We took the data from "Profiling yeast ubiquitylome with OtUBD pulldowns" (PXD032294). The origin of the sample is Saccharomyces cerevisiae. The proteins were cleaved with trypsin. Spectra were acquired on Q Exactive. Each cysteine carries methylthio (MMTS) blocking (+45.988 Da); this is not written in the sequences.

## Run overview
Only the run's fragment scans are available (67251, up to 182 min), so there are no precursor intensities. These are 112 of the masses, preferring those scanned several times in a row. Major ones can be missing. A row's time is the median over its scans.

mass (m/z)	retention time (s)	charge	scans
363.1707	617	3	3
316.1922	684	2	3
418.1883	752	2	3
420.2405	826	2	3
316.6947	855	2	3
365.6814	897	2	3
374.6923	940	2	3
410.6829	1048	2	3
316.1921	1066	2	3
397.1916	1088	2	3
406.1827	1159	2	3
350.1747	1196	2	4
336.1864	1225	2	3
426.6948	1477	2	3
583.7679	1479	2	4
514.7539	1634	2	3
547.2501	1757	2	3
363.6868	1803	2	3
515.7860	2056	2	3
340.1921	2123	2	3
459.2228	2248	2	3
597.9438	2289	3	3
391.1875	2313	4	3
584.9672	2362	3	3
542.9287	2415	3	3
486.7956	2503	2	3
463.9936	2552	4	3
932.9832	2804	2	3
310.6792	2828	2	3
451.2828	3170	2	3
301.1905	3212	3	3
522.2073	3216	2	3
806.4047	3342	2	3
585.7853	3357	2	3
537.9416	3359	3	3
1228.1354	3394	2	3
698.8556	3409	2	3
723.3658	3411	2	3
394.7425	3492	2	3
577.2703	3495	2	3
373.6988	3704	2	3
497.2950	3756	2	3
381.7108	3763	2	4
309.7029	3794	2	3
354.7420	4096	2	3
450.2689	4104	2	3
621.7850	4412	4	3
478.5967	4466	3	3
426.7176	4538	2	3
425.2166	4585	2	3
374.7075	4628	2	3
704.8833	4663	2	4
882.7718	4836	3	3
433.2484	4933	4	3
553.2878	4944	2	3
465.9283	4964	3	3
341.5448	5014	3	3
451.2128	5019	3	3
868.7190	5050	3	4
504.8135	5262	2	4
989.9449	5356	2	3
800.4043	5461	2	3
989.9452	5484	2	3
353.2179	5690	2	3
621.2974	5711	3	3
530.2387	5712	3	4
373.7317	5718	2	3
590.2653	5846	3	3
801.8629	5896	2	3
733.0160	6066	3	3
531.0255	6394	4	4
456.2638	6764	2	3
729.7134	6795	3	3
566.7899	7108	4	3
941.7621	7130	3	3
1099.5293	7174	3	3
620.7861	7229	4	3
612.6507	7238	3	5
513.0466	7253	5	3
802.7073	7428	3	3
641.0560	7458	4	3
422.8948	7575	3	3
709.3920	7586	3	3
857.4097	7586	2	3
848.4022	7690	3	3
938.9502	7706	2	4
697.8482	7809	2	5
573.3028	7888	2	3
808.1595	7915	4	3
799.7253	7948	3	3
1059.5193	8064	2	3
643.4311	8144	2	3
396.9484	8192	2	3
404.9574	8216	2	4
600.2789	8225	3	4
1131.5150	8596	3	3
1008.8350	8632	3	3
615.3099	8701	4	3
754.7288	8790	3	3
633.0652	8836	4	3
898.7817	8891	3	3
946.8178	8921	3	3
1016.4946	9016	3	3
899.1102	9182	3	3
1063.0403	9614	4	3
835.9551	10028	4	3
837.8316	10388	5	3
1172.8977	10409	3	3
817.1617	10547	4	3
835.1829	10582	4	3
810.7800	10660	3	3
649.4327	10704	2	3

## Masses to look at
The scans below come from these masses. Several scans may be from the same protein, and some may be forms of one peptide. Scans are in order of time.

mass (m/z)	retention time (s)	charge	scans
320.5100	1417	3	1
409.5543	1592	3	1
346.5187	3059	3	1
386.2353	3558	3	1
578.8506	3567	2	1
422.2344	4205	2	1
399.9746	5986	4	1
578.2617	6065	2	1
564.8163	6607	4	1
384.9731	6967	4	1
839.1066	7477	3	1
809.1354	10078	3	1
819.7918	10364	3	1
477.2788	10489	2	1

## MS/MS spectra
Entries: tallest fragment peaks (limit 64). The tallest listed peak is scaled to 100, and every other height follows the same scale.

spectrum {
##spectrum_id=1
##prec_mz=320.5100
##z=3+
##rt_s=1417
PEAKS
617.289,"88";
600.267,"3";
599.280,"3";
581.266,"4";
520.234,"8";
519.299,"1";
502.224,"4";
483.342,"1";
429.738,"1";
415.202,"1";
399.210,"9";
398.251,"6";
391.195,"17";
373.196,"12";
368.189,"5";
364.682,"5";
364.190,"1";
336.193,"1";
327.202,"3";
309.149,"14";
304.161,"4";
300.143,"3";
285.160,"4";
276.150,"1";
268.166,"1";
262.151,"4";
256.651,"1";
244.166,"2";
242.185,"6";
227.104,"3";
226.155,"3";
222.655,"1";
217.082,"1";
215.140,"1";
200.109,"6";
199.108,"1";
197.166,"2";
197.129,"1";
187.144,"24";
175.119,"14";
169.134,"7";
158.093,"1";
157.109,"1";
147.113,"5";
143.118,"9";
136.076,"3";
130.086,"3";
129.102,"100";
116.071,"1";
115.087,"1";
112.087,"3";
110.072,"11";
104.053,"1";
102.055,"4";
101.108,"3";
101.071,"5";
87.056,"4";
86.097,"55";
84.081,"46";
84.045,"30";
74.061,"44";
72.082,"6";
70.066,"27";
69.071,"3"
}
Marked peaks:
| m/z | ion |
|---|---|
| 175.119 | y1 +R |
| 304.161 | y2 +E |
| 391.195 | y3 +S |
| 520.234 | y4 +E |
| 617.289 | y5 +P |
| 309.149 | y5++ |
| 373.196 | y6++ +K |
| 429.738 | y7++ +L |
| 215.140 | b2 +TL |
| 157.109 | y1-H2O |
| 158.093 | y1-NH3 |
| 502.224 | y4-H2O |
| 599.280 | y5-H2O |
| 600.267 | y5-NH3 |
| 300.143 | y5-H2O++ |
| 364.190 | y6-H2O++ |
| 364.682 | y6-NH3++ |
| 197.129 | b2-H2O |
| 74.061 | a1 |
| 187.144 | a2 |
| 199.108 | internal-PE-CO |
| 217.082 | internal-ES |
| 226.155 | internal-KP |
| 227.104 | internal-PE |
| 242.185 | internal-LK |
| 70.066 | imm. P |
| 84.045 | imm. E-H2O |
| 84.081 | imm. K-NH3 |
| 86.097 | imm. L/I |
| 101.108 | imm. K |
| 102.055 | imm. E |
| 112.087 | imm. R-NH3 |
Assignment: TLKPESER
Match probability: 99%

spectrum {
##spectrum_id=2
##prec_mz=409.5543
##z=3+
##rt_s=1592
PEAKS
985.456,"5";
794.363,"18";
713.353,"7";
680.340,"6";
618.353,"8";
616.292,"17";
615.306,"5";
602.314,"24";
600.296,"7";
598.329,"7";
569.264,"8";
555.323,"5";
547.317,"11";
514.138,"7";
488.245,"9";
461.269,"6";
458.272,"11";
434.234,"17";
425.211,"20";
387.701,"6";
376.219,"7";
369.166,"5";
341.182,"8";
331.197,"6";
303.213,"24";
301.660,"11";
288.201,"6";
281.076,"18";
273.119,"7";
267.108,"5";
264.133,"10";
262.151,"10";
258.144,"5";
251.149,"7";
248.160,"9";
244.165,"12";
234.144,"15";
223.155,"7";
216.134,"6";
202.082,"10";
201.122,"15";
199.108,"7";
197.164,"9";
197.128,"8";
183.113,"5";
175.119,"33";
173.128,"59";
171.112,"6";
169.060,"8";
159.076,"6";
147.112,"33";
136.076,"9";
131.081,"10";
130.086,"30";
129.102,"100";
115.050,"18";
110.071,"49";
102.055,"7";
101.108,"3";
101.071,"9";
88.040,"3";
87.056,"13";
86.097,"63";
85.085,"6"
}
Marked peaks:
| m/z | ion |
|---|---|
| 147.112 | y1 +K |
| 234.144 | y2 +S |
| 461.269 | y4 +NI |
| 598.329 | y5 +H |
| 713.353 | y6 +N[Deamidated] |
| 985.456 | y9 +SAN |
| 129.102 | y1-H2O |
| 130.086 | y1-NH3 |
| 216.134 | y2-H2O |
| 101.108 | a1 |
| 273.119 | internal-SAN |
| 86.097 | imm. L/I |
| 87.056 | imm. N |
| 110.071 | imm. H |
Assignment: KISANN[Deamidated]HNISK
Match probability: 80%
Runners-up: KISAN[Deamidated]NHNISK, probability 20%
The doubt is over which residue is modified.

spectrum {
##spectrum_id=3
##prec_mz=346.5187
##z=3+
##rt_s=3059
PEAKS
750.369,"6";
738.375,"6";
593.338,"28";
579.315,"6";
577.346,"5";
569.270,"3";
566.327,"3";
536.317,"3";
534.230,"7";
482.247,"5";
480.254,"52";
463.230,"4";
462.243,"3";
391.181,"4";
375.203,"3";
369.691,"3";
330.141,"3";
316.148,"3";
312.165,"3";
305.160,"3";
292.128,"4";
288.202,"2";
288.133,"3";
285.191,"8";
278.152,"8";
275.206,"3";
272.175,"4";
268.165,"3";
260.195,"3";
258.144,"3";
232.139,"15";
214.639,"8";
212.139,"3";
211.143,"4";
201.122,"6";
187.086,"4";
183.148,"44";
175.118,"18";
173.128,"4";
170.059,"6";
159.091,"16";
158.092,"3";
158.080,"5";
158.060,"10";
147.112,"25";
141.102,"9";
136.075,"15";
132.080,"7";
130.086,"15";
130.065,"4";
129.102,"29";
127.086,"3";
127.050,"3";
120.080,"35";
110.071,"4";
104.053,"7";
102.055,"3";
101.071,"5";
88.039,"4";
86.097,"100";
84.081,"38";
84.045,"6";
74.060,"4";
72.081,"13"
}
Marked peaks:
| m/z | ion |
|---|---|
| 147.112 | y1 +K |
| 74.060 | y1++ |
| 275.206 | y2 +K |
| 566.327 | y4 +YQ |
| 738.375 | y6 +GD |
| 369.691 | y6++ |
| 129.102 | y1-H2O |
| 130.086 | y1-NH3 |
| 272.175 | a2 |
| 84.045 | imm. Q-NH3 |
| 84.081 | imm. K-NH3 |
| 86.097 | imm. L/I |
| 88.039 | imm. D |
| 101.071 | imm. Q |
| 136.075 | imm. Y |
| 159.091 | imm. W |
Assignment: LWGDYQKK
Match probability: 90%

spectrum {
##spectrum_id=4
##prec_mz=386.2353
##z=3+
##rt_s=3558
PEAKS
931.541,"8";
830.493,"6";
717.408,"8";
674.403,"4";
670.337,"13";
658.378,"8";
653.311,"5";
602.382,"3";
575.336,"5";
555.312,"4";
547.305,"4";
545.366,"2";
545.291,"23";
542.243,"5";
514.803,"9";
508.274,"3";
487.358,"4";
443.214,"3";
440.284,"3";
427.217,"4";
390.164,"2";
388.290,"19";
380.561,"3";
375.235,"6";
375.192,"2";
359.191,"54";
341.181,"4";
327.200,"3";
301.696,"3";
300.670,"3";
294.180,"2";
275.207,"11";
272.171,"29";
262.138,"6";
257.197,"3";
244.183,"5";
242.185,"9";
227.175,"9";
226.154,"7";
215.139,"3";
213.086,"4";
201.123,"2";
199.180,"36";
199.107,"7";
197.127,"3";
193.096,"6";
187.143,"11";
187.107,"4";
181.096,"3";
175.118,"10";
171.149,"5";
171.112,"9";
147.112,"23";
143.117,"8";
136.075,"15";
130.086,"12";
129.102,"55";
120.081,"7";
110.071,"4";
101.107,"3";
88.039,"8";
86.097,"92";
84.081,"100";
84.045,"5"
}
Marked peaks:
| m/z | ion |
|---|---|
| 147.112 | y1 +K |
| 275.207 | y2 +K |
| 388.290 | y3 +L |
| 487.358 | y4 +V |
| 244.183 | y4++ |
| 602.382 | y5 +D |
| 301.696 | y5++ |
| 717.408 | y6 +D |
| 830.493 | y7 +L |
| 931.541 | y8 +T |
| 514.803 | y9++ +P |
| 226.154 | b2 +KP |
| 327.200 | b3 +T |
| 440.284 | b4 +L |
| 555.312 | b5 +D |
| 670.337 | b6 +D |
| 129.102 | y1-H2O |
| 130.086 | y1-NH3 |
| 257.197 | y2-H2O |
| 653.311 | b6-NH3 |
| 101.107 | a1 |
| 380.561 | precursor-NH3+++ |
| 427.217 | internal-PTLD |
| 443.214 | internal-LDDV |
| 542.243 | internal-PTLDD |
| 84.081 | imm. K-NH3 |
| 86.097 | imm. L/I |
| 88.039 | imm. D |
Assignment: KPTLDDVLKK
Match probability: 99%

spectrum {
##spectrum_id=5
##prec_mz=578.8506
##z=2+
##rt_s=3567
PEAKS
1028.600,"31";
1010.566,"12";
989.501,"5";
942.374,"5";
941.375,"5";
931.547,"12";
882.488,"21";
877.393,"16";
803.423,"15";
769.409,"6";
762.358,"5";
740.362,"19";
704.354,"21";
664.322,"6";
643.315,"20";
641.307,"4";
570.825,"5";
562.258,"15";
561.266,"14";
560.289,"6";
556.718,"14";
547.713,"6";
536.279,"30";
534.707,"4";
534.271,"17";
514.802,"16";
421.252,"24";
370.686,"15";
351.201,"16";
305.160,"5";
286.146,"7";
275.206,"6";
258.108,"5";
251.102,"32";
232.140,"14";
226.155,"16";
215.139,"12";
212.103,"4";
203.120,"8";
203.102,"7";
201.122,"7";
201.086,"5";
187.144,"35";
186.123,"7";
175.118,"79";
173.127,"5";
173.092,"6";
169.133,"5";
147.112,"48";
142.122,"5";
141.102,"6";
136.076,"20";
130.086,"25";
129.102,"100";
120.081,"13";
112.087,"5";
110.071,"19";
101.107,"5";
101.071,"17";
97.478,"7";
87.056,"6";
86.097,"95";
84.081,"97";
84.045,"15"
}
Same neutral mass as scan 4, at another charge and at about the same time. Shared peaks include that scan's b2, y1, y2, y8 and y9++.
Marked peaks:
| m/z | ion |
|---|---|
| 147.112 | y1 +K |
| 275.206 | y2 +K |
| 931.547 | y8 |
| 1028.600 | y9 +P |
| 514.802 | y9++ |
| 226.155 | b2 +KP |
| 769.409 | b7 |
| 882.488 | b8 +L |
| 129.102 | y1-H2O |
| 130.086 | y1-NH3 |
| 101.107 | a1 |
| 84.081 | imm. K-NH3 |
| 86.097 | imm. L/I |
Assignment: KPTLDDVLKK
Match probability: 99%

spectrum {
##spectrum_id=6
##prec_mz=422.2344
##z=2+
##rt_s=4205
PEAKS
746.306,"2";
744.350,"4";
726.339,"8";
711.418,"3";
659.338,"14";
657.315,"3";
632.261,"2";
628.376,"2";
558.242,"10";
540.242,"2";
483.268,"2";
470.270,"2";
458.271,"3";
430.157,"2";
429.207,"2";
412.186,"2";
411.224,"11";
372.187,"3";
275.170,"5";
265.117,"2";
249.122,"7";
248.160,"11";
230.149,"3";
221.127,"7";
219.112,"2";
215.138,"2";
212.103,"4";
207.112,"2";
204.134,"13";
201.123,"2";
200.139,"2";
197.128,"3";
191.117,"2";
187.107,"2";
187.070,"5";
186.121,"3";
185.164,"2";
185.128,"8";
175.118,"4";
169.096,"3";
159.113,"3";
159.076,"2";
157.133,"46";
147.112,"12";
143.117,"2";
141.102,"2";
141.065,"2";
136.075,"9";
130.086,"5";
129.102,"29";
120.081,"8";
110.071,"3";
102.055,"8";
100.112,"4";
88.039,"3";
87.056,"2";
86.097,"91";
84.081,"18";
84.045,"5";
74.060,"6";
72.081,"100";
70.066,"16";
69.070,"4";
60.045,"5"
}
Marked peaks:
| m/z | ion |
|---|---|
| 147.112 | y1 +K |
| 248.160 | y2 +T |
| 411.224 | y3 +Y |
| 659.338 | y5 +TF |
| 185.128 | b2 +AI |
| 129.102 | y1-H2O |
| 130.086 | y1-NH3 |
| 230.149 | y2-H2O |
| 157.133 | a2 |
| 412.186 | internal-TFY |
| 74.060 | imm. T |
| 84.081 | imm. K-NH3 |
| 86.097 | imm. L/I |
| 120.081 | imm. F |
| 136.075 | imm. Y |
Assignment: AITFYTK
Match probability: 80%

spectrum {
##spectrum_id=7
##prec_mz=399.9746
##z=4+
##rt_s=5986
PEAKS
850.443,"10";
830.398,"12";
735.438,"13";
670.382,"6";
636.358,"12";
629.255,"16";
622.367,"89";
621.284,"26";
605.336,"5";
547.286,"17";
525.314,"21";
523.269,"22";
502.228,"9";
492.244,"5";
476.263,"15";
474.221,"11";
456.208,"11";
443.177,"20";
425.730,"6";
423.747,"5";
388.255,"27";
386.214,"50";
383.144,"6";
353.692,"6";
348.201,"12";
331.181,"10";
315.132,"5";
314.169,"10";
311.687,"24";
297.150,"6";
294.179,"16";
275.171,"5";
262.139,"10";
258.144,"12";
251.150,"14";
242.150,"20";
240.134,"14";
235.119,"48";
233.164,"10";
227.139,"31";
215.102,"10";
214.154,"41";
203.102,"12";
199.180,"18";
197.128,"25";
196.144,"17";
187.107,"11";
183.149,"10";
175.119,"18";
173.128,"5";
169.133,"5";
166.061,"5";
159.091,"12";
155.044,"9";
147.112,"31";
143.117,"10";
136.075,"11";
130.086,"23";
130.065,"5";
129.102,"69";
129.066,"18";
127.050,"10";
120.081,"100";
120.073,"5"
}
Marked peaks:
| m/z | ion |
|---|---|
| 147.112 | y1 +K |
| 275.171 | y2 +Q |
| 388.255 | y3 +L |
| 525.314 | y4 +H |
| 622.367 | y5 +P |
| 311.687 | y5++ |
| 474.221 | b4 |
| 621.284 | b5 +F |
| 129.102 | y1-H2O |
| 130.086 | y1-NH3 |
| 258.144 | y2-NH3 |
| 605.336 | y5-NH3 |
| 423.747 | y7-NH3++ |
| 456.208 | b4-H2O |
| 203.102 | a2 |
| 348.201 | internal-IPH |
| 476.263 | internal-QIPH |
| 120.081 | imm. F |
Assignment: TEKDFIQIPHLQK
Match probability: 99%

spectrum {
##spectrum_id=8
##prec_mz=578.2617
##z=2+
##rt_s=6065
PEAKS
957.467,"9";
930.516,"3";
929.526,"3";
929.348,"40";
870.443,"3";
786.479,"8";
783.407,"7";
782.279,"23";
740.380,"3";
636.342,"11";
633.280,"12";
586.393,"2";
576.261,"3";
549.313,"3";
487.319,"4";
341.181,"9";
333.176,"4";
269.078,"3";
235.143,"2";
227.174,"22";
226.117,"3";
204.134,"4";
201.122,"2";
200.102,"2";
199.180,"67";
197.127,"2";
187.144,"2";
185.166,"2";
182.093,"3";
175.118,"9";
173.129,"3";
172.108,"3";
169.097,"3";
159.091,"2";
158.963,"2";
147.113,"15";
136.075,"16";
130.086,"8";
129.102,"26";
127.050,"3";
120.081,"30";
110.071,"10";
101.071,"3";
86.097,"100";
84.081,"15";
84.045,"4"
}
Marked peaks:
| m/z | ion |
|---|---|
| 147.113 | y1 +K |
| 204.134 | y2 +G |
| 333.176 | y3 +E |
| 576.261 | y5 +NE |
| 633.280 | y6 +G |
| 782.279 | y7 +C |
| 929.348 | y8 +F |
| 227.174 | b2 +LI |
| 129.102 | y1-H2O |
| 130.086 | y1-NH3 |
| 199.180 | a2 |
| 84.045 | imm. E-H2O |
| 84.081 | imm. K-NH3 |
| 86.097 | imm. L/I |
| 120.081 | imm. F |
Assignment: LIFCGNEEGK
Match probability: 99%

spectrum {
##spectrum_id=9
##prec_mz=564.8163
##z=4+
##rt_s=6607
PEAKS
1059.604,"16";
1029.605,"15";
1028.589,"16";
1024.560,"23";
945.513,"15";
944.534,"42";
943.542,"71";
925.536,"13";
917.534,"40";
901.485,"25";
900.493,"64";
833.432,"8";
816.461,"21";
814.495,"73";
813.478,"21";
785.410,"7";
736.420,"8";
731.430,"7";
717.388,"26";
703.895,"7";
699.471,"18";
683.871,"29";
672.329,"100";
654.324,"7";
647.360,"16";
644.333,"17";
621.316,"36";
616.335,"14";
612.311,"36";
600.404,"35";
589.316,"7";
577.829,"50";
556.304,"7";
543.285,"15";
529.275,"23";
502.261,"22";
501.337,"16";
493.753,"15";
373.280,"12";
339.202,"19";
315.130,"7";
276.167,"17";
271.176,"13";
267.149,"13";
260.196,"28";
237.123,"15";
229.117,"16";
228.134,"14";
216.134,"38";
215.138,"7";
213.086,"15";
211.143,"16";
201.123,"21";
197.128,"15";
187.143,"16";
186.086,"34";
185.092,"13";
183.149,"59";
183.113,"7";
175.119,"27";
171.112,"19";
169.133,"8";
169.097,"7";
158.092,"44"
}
Marked peaks:
| m/z | ion |
|---|---|
| 260.196 | y2 +LK |
| 589.316 | y5 +DDV |
| 900.493 | y8 +PTL |
| 1028.589 | y9 +K |
| 736.420 | y13++ |
| 171.112 | b2 +GL |
| 543.285 | b5 +RDT |
| 672.329 | b6 +E |
| 785.410 | b7 +I |
| 654.324 | b6-H2O |
| 644.333 | a6 |
Assignment: GLRDTEIDLSKKPTLDDVLK
Match probability: 90%

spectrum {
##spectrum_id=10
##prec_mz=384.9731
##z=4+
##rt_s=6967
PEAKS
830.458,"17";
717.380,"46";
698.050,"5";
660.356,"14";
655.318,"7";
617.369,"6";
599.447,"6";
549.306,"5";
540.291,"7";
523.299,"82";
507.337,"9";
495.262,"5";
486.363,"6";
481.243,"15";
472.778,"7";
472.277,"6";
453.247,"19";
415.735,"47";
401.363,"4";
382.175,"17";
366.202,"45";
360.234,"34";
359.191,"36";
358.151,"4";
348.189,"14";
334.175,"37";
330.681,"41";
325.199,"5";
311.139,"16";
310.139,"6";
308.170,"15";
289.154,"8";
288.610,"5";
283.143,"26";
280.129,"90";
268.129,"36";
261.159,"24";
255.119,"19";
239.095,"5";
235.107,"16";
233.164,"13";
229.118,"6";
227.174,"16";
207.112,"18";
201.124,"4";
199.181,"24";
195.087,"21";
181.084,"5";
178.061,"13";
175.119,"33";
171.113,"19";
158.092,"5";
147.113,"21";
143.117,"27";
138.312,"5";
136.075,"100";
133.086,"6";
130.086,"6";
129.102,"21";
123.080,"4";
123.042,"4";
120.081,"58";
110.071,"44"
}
Marked peaks:
| m/z | ion |
|---|---|
| 175.119 | y1 +R |
| 360.234 | y3 +GK |
| 523.299 | y4 +Y |
| 660.356 | y5 +H |
| 330.681 | y5++ |
| 717.380 | y6 +G |
| 359.191 | y6++ |
| 830.458 | y7 +L |
| 415.735 | y7++ |
| 472.277 | y8++ +I |
| 171.113 | b2 +VA |
| 334.175 | b3 +Y |
| 481.243 | b4 +F |
| 158.092 | y1-NH3 |
| 143.117 | a2 |
| 453.247 | a4 |
| 195.087 | internal-GH |
| 199.181 | internal-LI-CO |
| 207.112 | internal-AY-CO |
| 227.174 | internal-LI |
| 233.164 | internal-FL-CO |
| 235.107 | internal-AY |
| 261.159 | internal-FL |
| 283.143 | internal-YF-CO |
| 308.170 | internal-LGH |
| 311.139 | internal-YF |
| 358.151 | internal-GHY |
| 382.175 | internal-AYF |
| 495.262 | internal-AYFL |
| 110.071 | imm. H |
| 120.081 | imm. F |
| 136.075 | imm. Y |
| 472.778 | y8++ iso1 |
Assignment: VAYFLILGHYGKR
Match probability: 99%

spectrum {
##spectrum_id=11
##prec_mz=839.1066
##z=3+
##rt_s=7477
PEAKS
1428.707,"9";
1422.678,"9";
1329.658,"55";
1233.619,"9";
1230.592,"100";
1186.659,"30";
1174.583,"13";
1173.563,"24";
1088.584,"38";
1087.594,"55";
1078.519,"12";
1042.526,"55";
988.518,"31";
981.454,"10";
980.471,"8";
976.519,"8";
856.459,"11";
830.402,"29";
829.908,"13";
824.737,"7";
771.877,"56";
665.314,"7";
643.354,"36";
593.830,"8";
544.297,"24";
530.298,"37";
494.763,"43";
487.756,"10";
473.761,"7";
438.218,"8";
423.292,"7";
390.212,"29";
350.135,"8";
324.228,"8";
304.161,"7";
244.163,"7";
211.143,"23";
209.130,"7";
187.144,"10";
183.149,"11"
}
Marked peaks: no assignments
Assignment: unassigned

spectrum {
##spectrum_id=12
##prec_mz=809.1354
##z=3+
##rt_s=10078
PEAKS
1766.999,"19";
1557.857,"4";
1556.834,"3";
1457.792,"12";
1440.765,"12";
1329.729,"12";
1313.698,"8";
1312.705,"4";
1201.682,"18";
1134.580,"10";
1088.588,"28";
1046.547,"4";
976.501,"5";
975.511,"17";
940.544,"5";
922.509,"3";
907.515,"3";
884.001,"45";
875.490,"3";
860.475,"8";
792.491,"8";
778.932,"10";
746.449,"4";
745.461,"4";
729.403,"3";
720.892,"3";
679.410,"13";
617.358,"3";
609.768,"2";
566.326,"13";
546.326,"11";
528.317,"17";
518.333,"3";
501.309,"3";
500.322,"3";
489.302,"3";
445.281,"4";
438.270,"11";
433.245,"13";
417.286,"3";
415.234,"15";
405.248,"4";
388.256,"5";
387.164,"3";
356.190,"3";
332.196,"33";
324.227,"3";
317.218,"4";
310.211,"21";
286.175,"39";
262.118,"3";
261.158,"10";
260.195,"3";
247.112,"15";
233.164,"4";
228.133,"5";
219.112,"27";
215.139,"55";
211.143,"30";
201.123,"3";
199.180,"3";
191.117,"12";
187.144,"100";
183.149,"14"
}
Marked peaks:
| m/z | ion |
|---|---|
| 260.195 | y2 +LK |
| 317.218 | y3 +G |
| 388.256 | y4 +A |
| 489.302 | y5 +T |
| 617.358 | y6 +Q |
| 745.461 | y7 +K |
| 860.475 | y8 +D |
| 975.511 | y9 +D |
| 1088.588 | y10 +I |
| 1201.682 | y11 +I |
| 1329.729 | y12 +Q |
| 1457.792 | y13 +Q |
| 729.403 | y13++ |
| 1556.834 | y14 +V |
| 778.932 | y14++ |
| 1766.999 | y16 +PL |
| 884.001 | y16++ |
| 940.544 | y17++ +I |
| 215.139 | b2 +TL |
| 286.175 | b3 +A |
| 433.245 | b4 +F |
| 546.326 | b5 +L |
| 1312.705 | y12-NH3 |
| 1440.765 | y13-NH3 |
| 720.892 | y13-NH3++ |
| 875.490 | y16-NH3++ |
| 415.234 | b4-H2O |
| 528.317 | b5-H2O |
| 187.144 | a2 |
| 405.248 | a4 |
| 518.333 | a5 |
| 183.149 | internal-IP-CO |
| 191.117 | internal-AF-CO |
| 211.143 | internal-IP |
| 219.112 | internal-AF |
| 228.133 | internal-VQ |
| 233.164 | internal-FL-CO |
| 261.158 | internal-FL |
| 310.211 | internal-PLV |
| 324.227 | internal-LIP |
| 332.196 | internal-LAF |
| 356.190 | internal-VQQ |
| 438.270 | internal-PLVQ |
| 445.281 | internal-LAFL |
| 566.326 | internal-PLVQQ |
| 679.410 | internal-PLVQQI |
Assignment: TLAFLIPLVQQIIDDKQTAGLK
Match probability: 90%

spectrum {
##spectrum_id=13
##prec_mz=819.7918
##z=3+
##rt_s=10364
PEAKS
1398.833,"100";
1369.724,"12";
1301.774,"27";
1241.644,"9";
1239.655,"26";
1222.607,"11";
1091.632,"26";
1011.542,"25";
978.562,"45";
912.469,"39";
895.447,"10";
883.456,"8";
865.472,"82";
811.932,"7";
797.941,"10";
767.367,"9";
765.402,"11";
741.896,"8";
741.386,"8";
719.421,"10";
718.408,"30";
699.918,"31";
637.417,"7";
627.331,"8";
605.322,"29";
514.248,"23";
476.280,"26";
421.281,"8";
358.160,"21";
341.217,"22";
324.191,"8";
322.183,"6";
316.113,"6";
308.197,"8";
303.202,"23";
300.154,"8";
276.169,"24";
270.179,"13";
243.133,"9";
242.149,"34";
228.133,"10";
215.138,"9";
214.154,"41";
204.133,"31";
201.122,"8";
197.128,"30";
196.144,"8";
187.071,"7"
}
Marked peaks:
| m/z | ion |
|---|---|
| 276.169 | y2 +TR |
| 476.280 | y4 +SI |
| 605.322 | y5 +E |
| 718.408 | y6 +L |
| 865.472 | y7 +F |
| 978.562 | y8 +I |
| 1091.632 | y9 +I |
| 1301.774 | y11 +PI |
| 1398.833 | y12 +P |
| 699.918 | y12++ |
| 242.149 | b2 +QL |
| 341.217 | b3 +V |
| 627.331 | b11++ |
| 324.191 | b3-NH3 |
| 767.367 | b7-NH3 |
| 214.154 | a2 |
| 187.071 | internal-EG |
| 197.128 | internal-IT-H2O |
| 201.122 | internal-SI |
| 215.138 | internal-IT |
| 228.133 | internal-VQ |
| 243.133 | internal-LE |
| 308.197 | internal-PPI |
| 316.113 | internal-EGE |
| 421.281 | internal-PPII |
Assignment: QLVQEGEFKPPIIIFLESITR
Match probability: 90%

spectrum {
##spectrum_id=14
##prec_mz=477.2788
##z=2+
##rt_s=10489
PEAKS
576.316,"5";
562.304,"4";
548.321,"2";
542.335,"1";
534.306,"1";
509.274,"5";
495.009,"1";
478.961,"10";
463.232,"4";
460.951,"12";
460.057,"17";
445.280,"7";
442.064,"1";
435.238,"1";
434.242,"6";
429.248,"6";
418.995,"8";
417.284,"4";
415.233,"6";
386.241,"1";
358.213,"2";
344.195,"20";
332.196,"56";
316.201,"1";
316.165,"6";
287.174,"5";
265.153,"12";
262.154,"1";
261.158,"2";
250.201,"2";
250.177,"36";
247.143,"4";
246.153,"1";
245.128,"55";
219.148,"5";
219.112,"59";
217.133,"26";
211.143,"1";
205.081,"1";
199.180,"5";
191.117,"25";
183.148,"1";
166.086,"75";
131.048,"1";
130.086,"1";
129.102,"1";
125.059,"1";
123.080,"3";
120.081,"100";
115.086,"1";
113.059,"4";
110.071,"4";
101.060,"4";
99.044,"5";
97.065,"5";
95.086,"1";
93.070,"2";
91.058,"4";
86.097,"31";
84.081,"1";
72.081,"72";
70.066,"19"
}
Marked peaks:
| m/z | ion |
|---|---|
| 166.086 | y1 +F |
| 265.153 | y2 +V |
| 509.274 | y4 +PF |
| 219.112 | b2 +AF |
| 332.196 | b3 +L |
| 445.280 | b4 +I |
| 542.335 | b5 +P |
| 247.143 | y2-H2O |
| 191.117 | a2 |
| 417.284 | a4 |
| 183.148 | internal-IP-CO |
| 211.143 | internal-IP |
| 217.133 | internal-PF-CO |
| 245.128 | internal-PF |
| 261.158 | internal-FL |
| 344.195 | internal-PFV |
| 358.213 | internal-IPF |
| 70.066 | imm. P |
| 72.081 | imm. V |
| 86.097 | imm. L/I |
| 120.081 | imm. F |
Assignment: AFLIPFVF
Match probability: 99%

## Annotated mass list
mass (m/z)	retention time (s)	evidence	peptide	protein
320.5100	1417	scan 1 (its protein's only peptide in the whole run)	TLKPESER	SCM4 (rests on one peptide)
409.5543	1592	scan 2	KISANN[Deamidated]HNISK (site uncertain)	TSC13
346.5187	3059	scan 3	LWGDYQKK	TSC13
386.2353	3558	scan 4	KPTLDDVLKK	TSC13
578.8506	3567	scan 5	KPTLDDVLKK	TSC13
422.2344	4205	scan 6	AITFYTK (uncertain)	ROK1, if the peptide is right
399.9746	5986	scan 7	TEKDFIQIPHLQK	NOP2
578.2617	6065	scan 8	LIFCGNEEGK	ROK1
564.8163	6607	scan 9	GLRDTEIDLSKKPTLDDVLK	TSC13
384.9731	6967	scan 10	VAYFLILGHYGKR	TSC13
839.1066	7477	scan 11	not assigned	-
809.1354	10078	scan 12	TLAFLIPLVQQIIDDKQTAGLK	ROK1
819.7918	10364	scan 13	QLVQEGEFKPPIIIFLESITR	ROK1
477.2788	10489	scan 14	AFLIPFVF	TSC13

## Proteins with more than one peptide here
- Scans 2, 3, 4, 5, 9, 10 and 14: 6 peptides of Very-long-chain enoyl-CoA reductase (TSC13, Q99190). These scans cover residues 11-41, 129-141, 226-233 and 303-310 of its 310 residues.
- Scans 8, 12 and 13: 3 peptides of ATP-dependent RNA helicase ROK1 (ROK1, P45818). These scans cover residues 173-194, 349-358 and 364-384 of its 564 residues. Scan 6 may belong here too.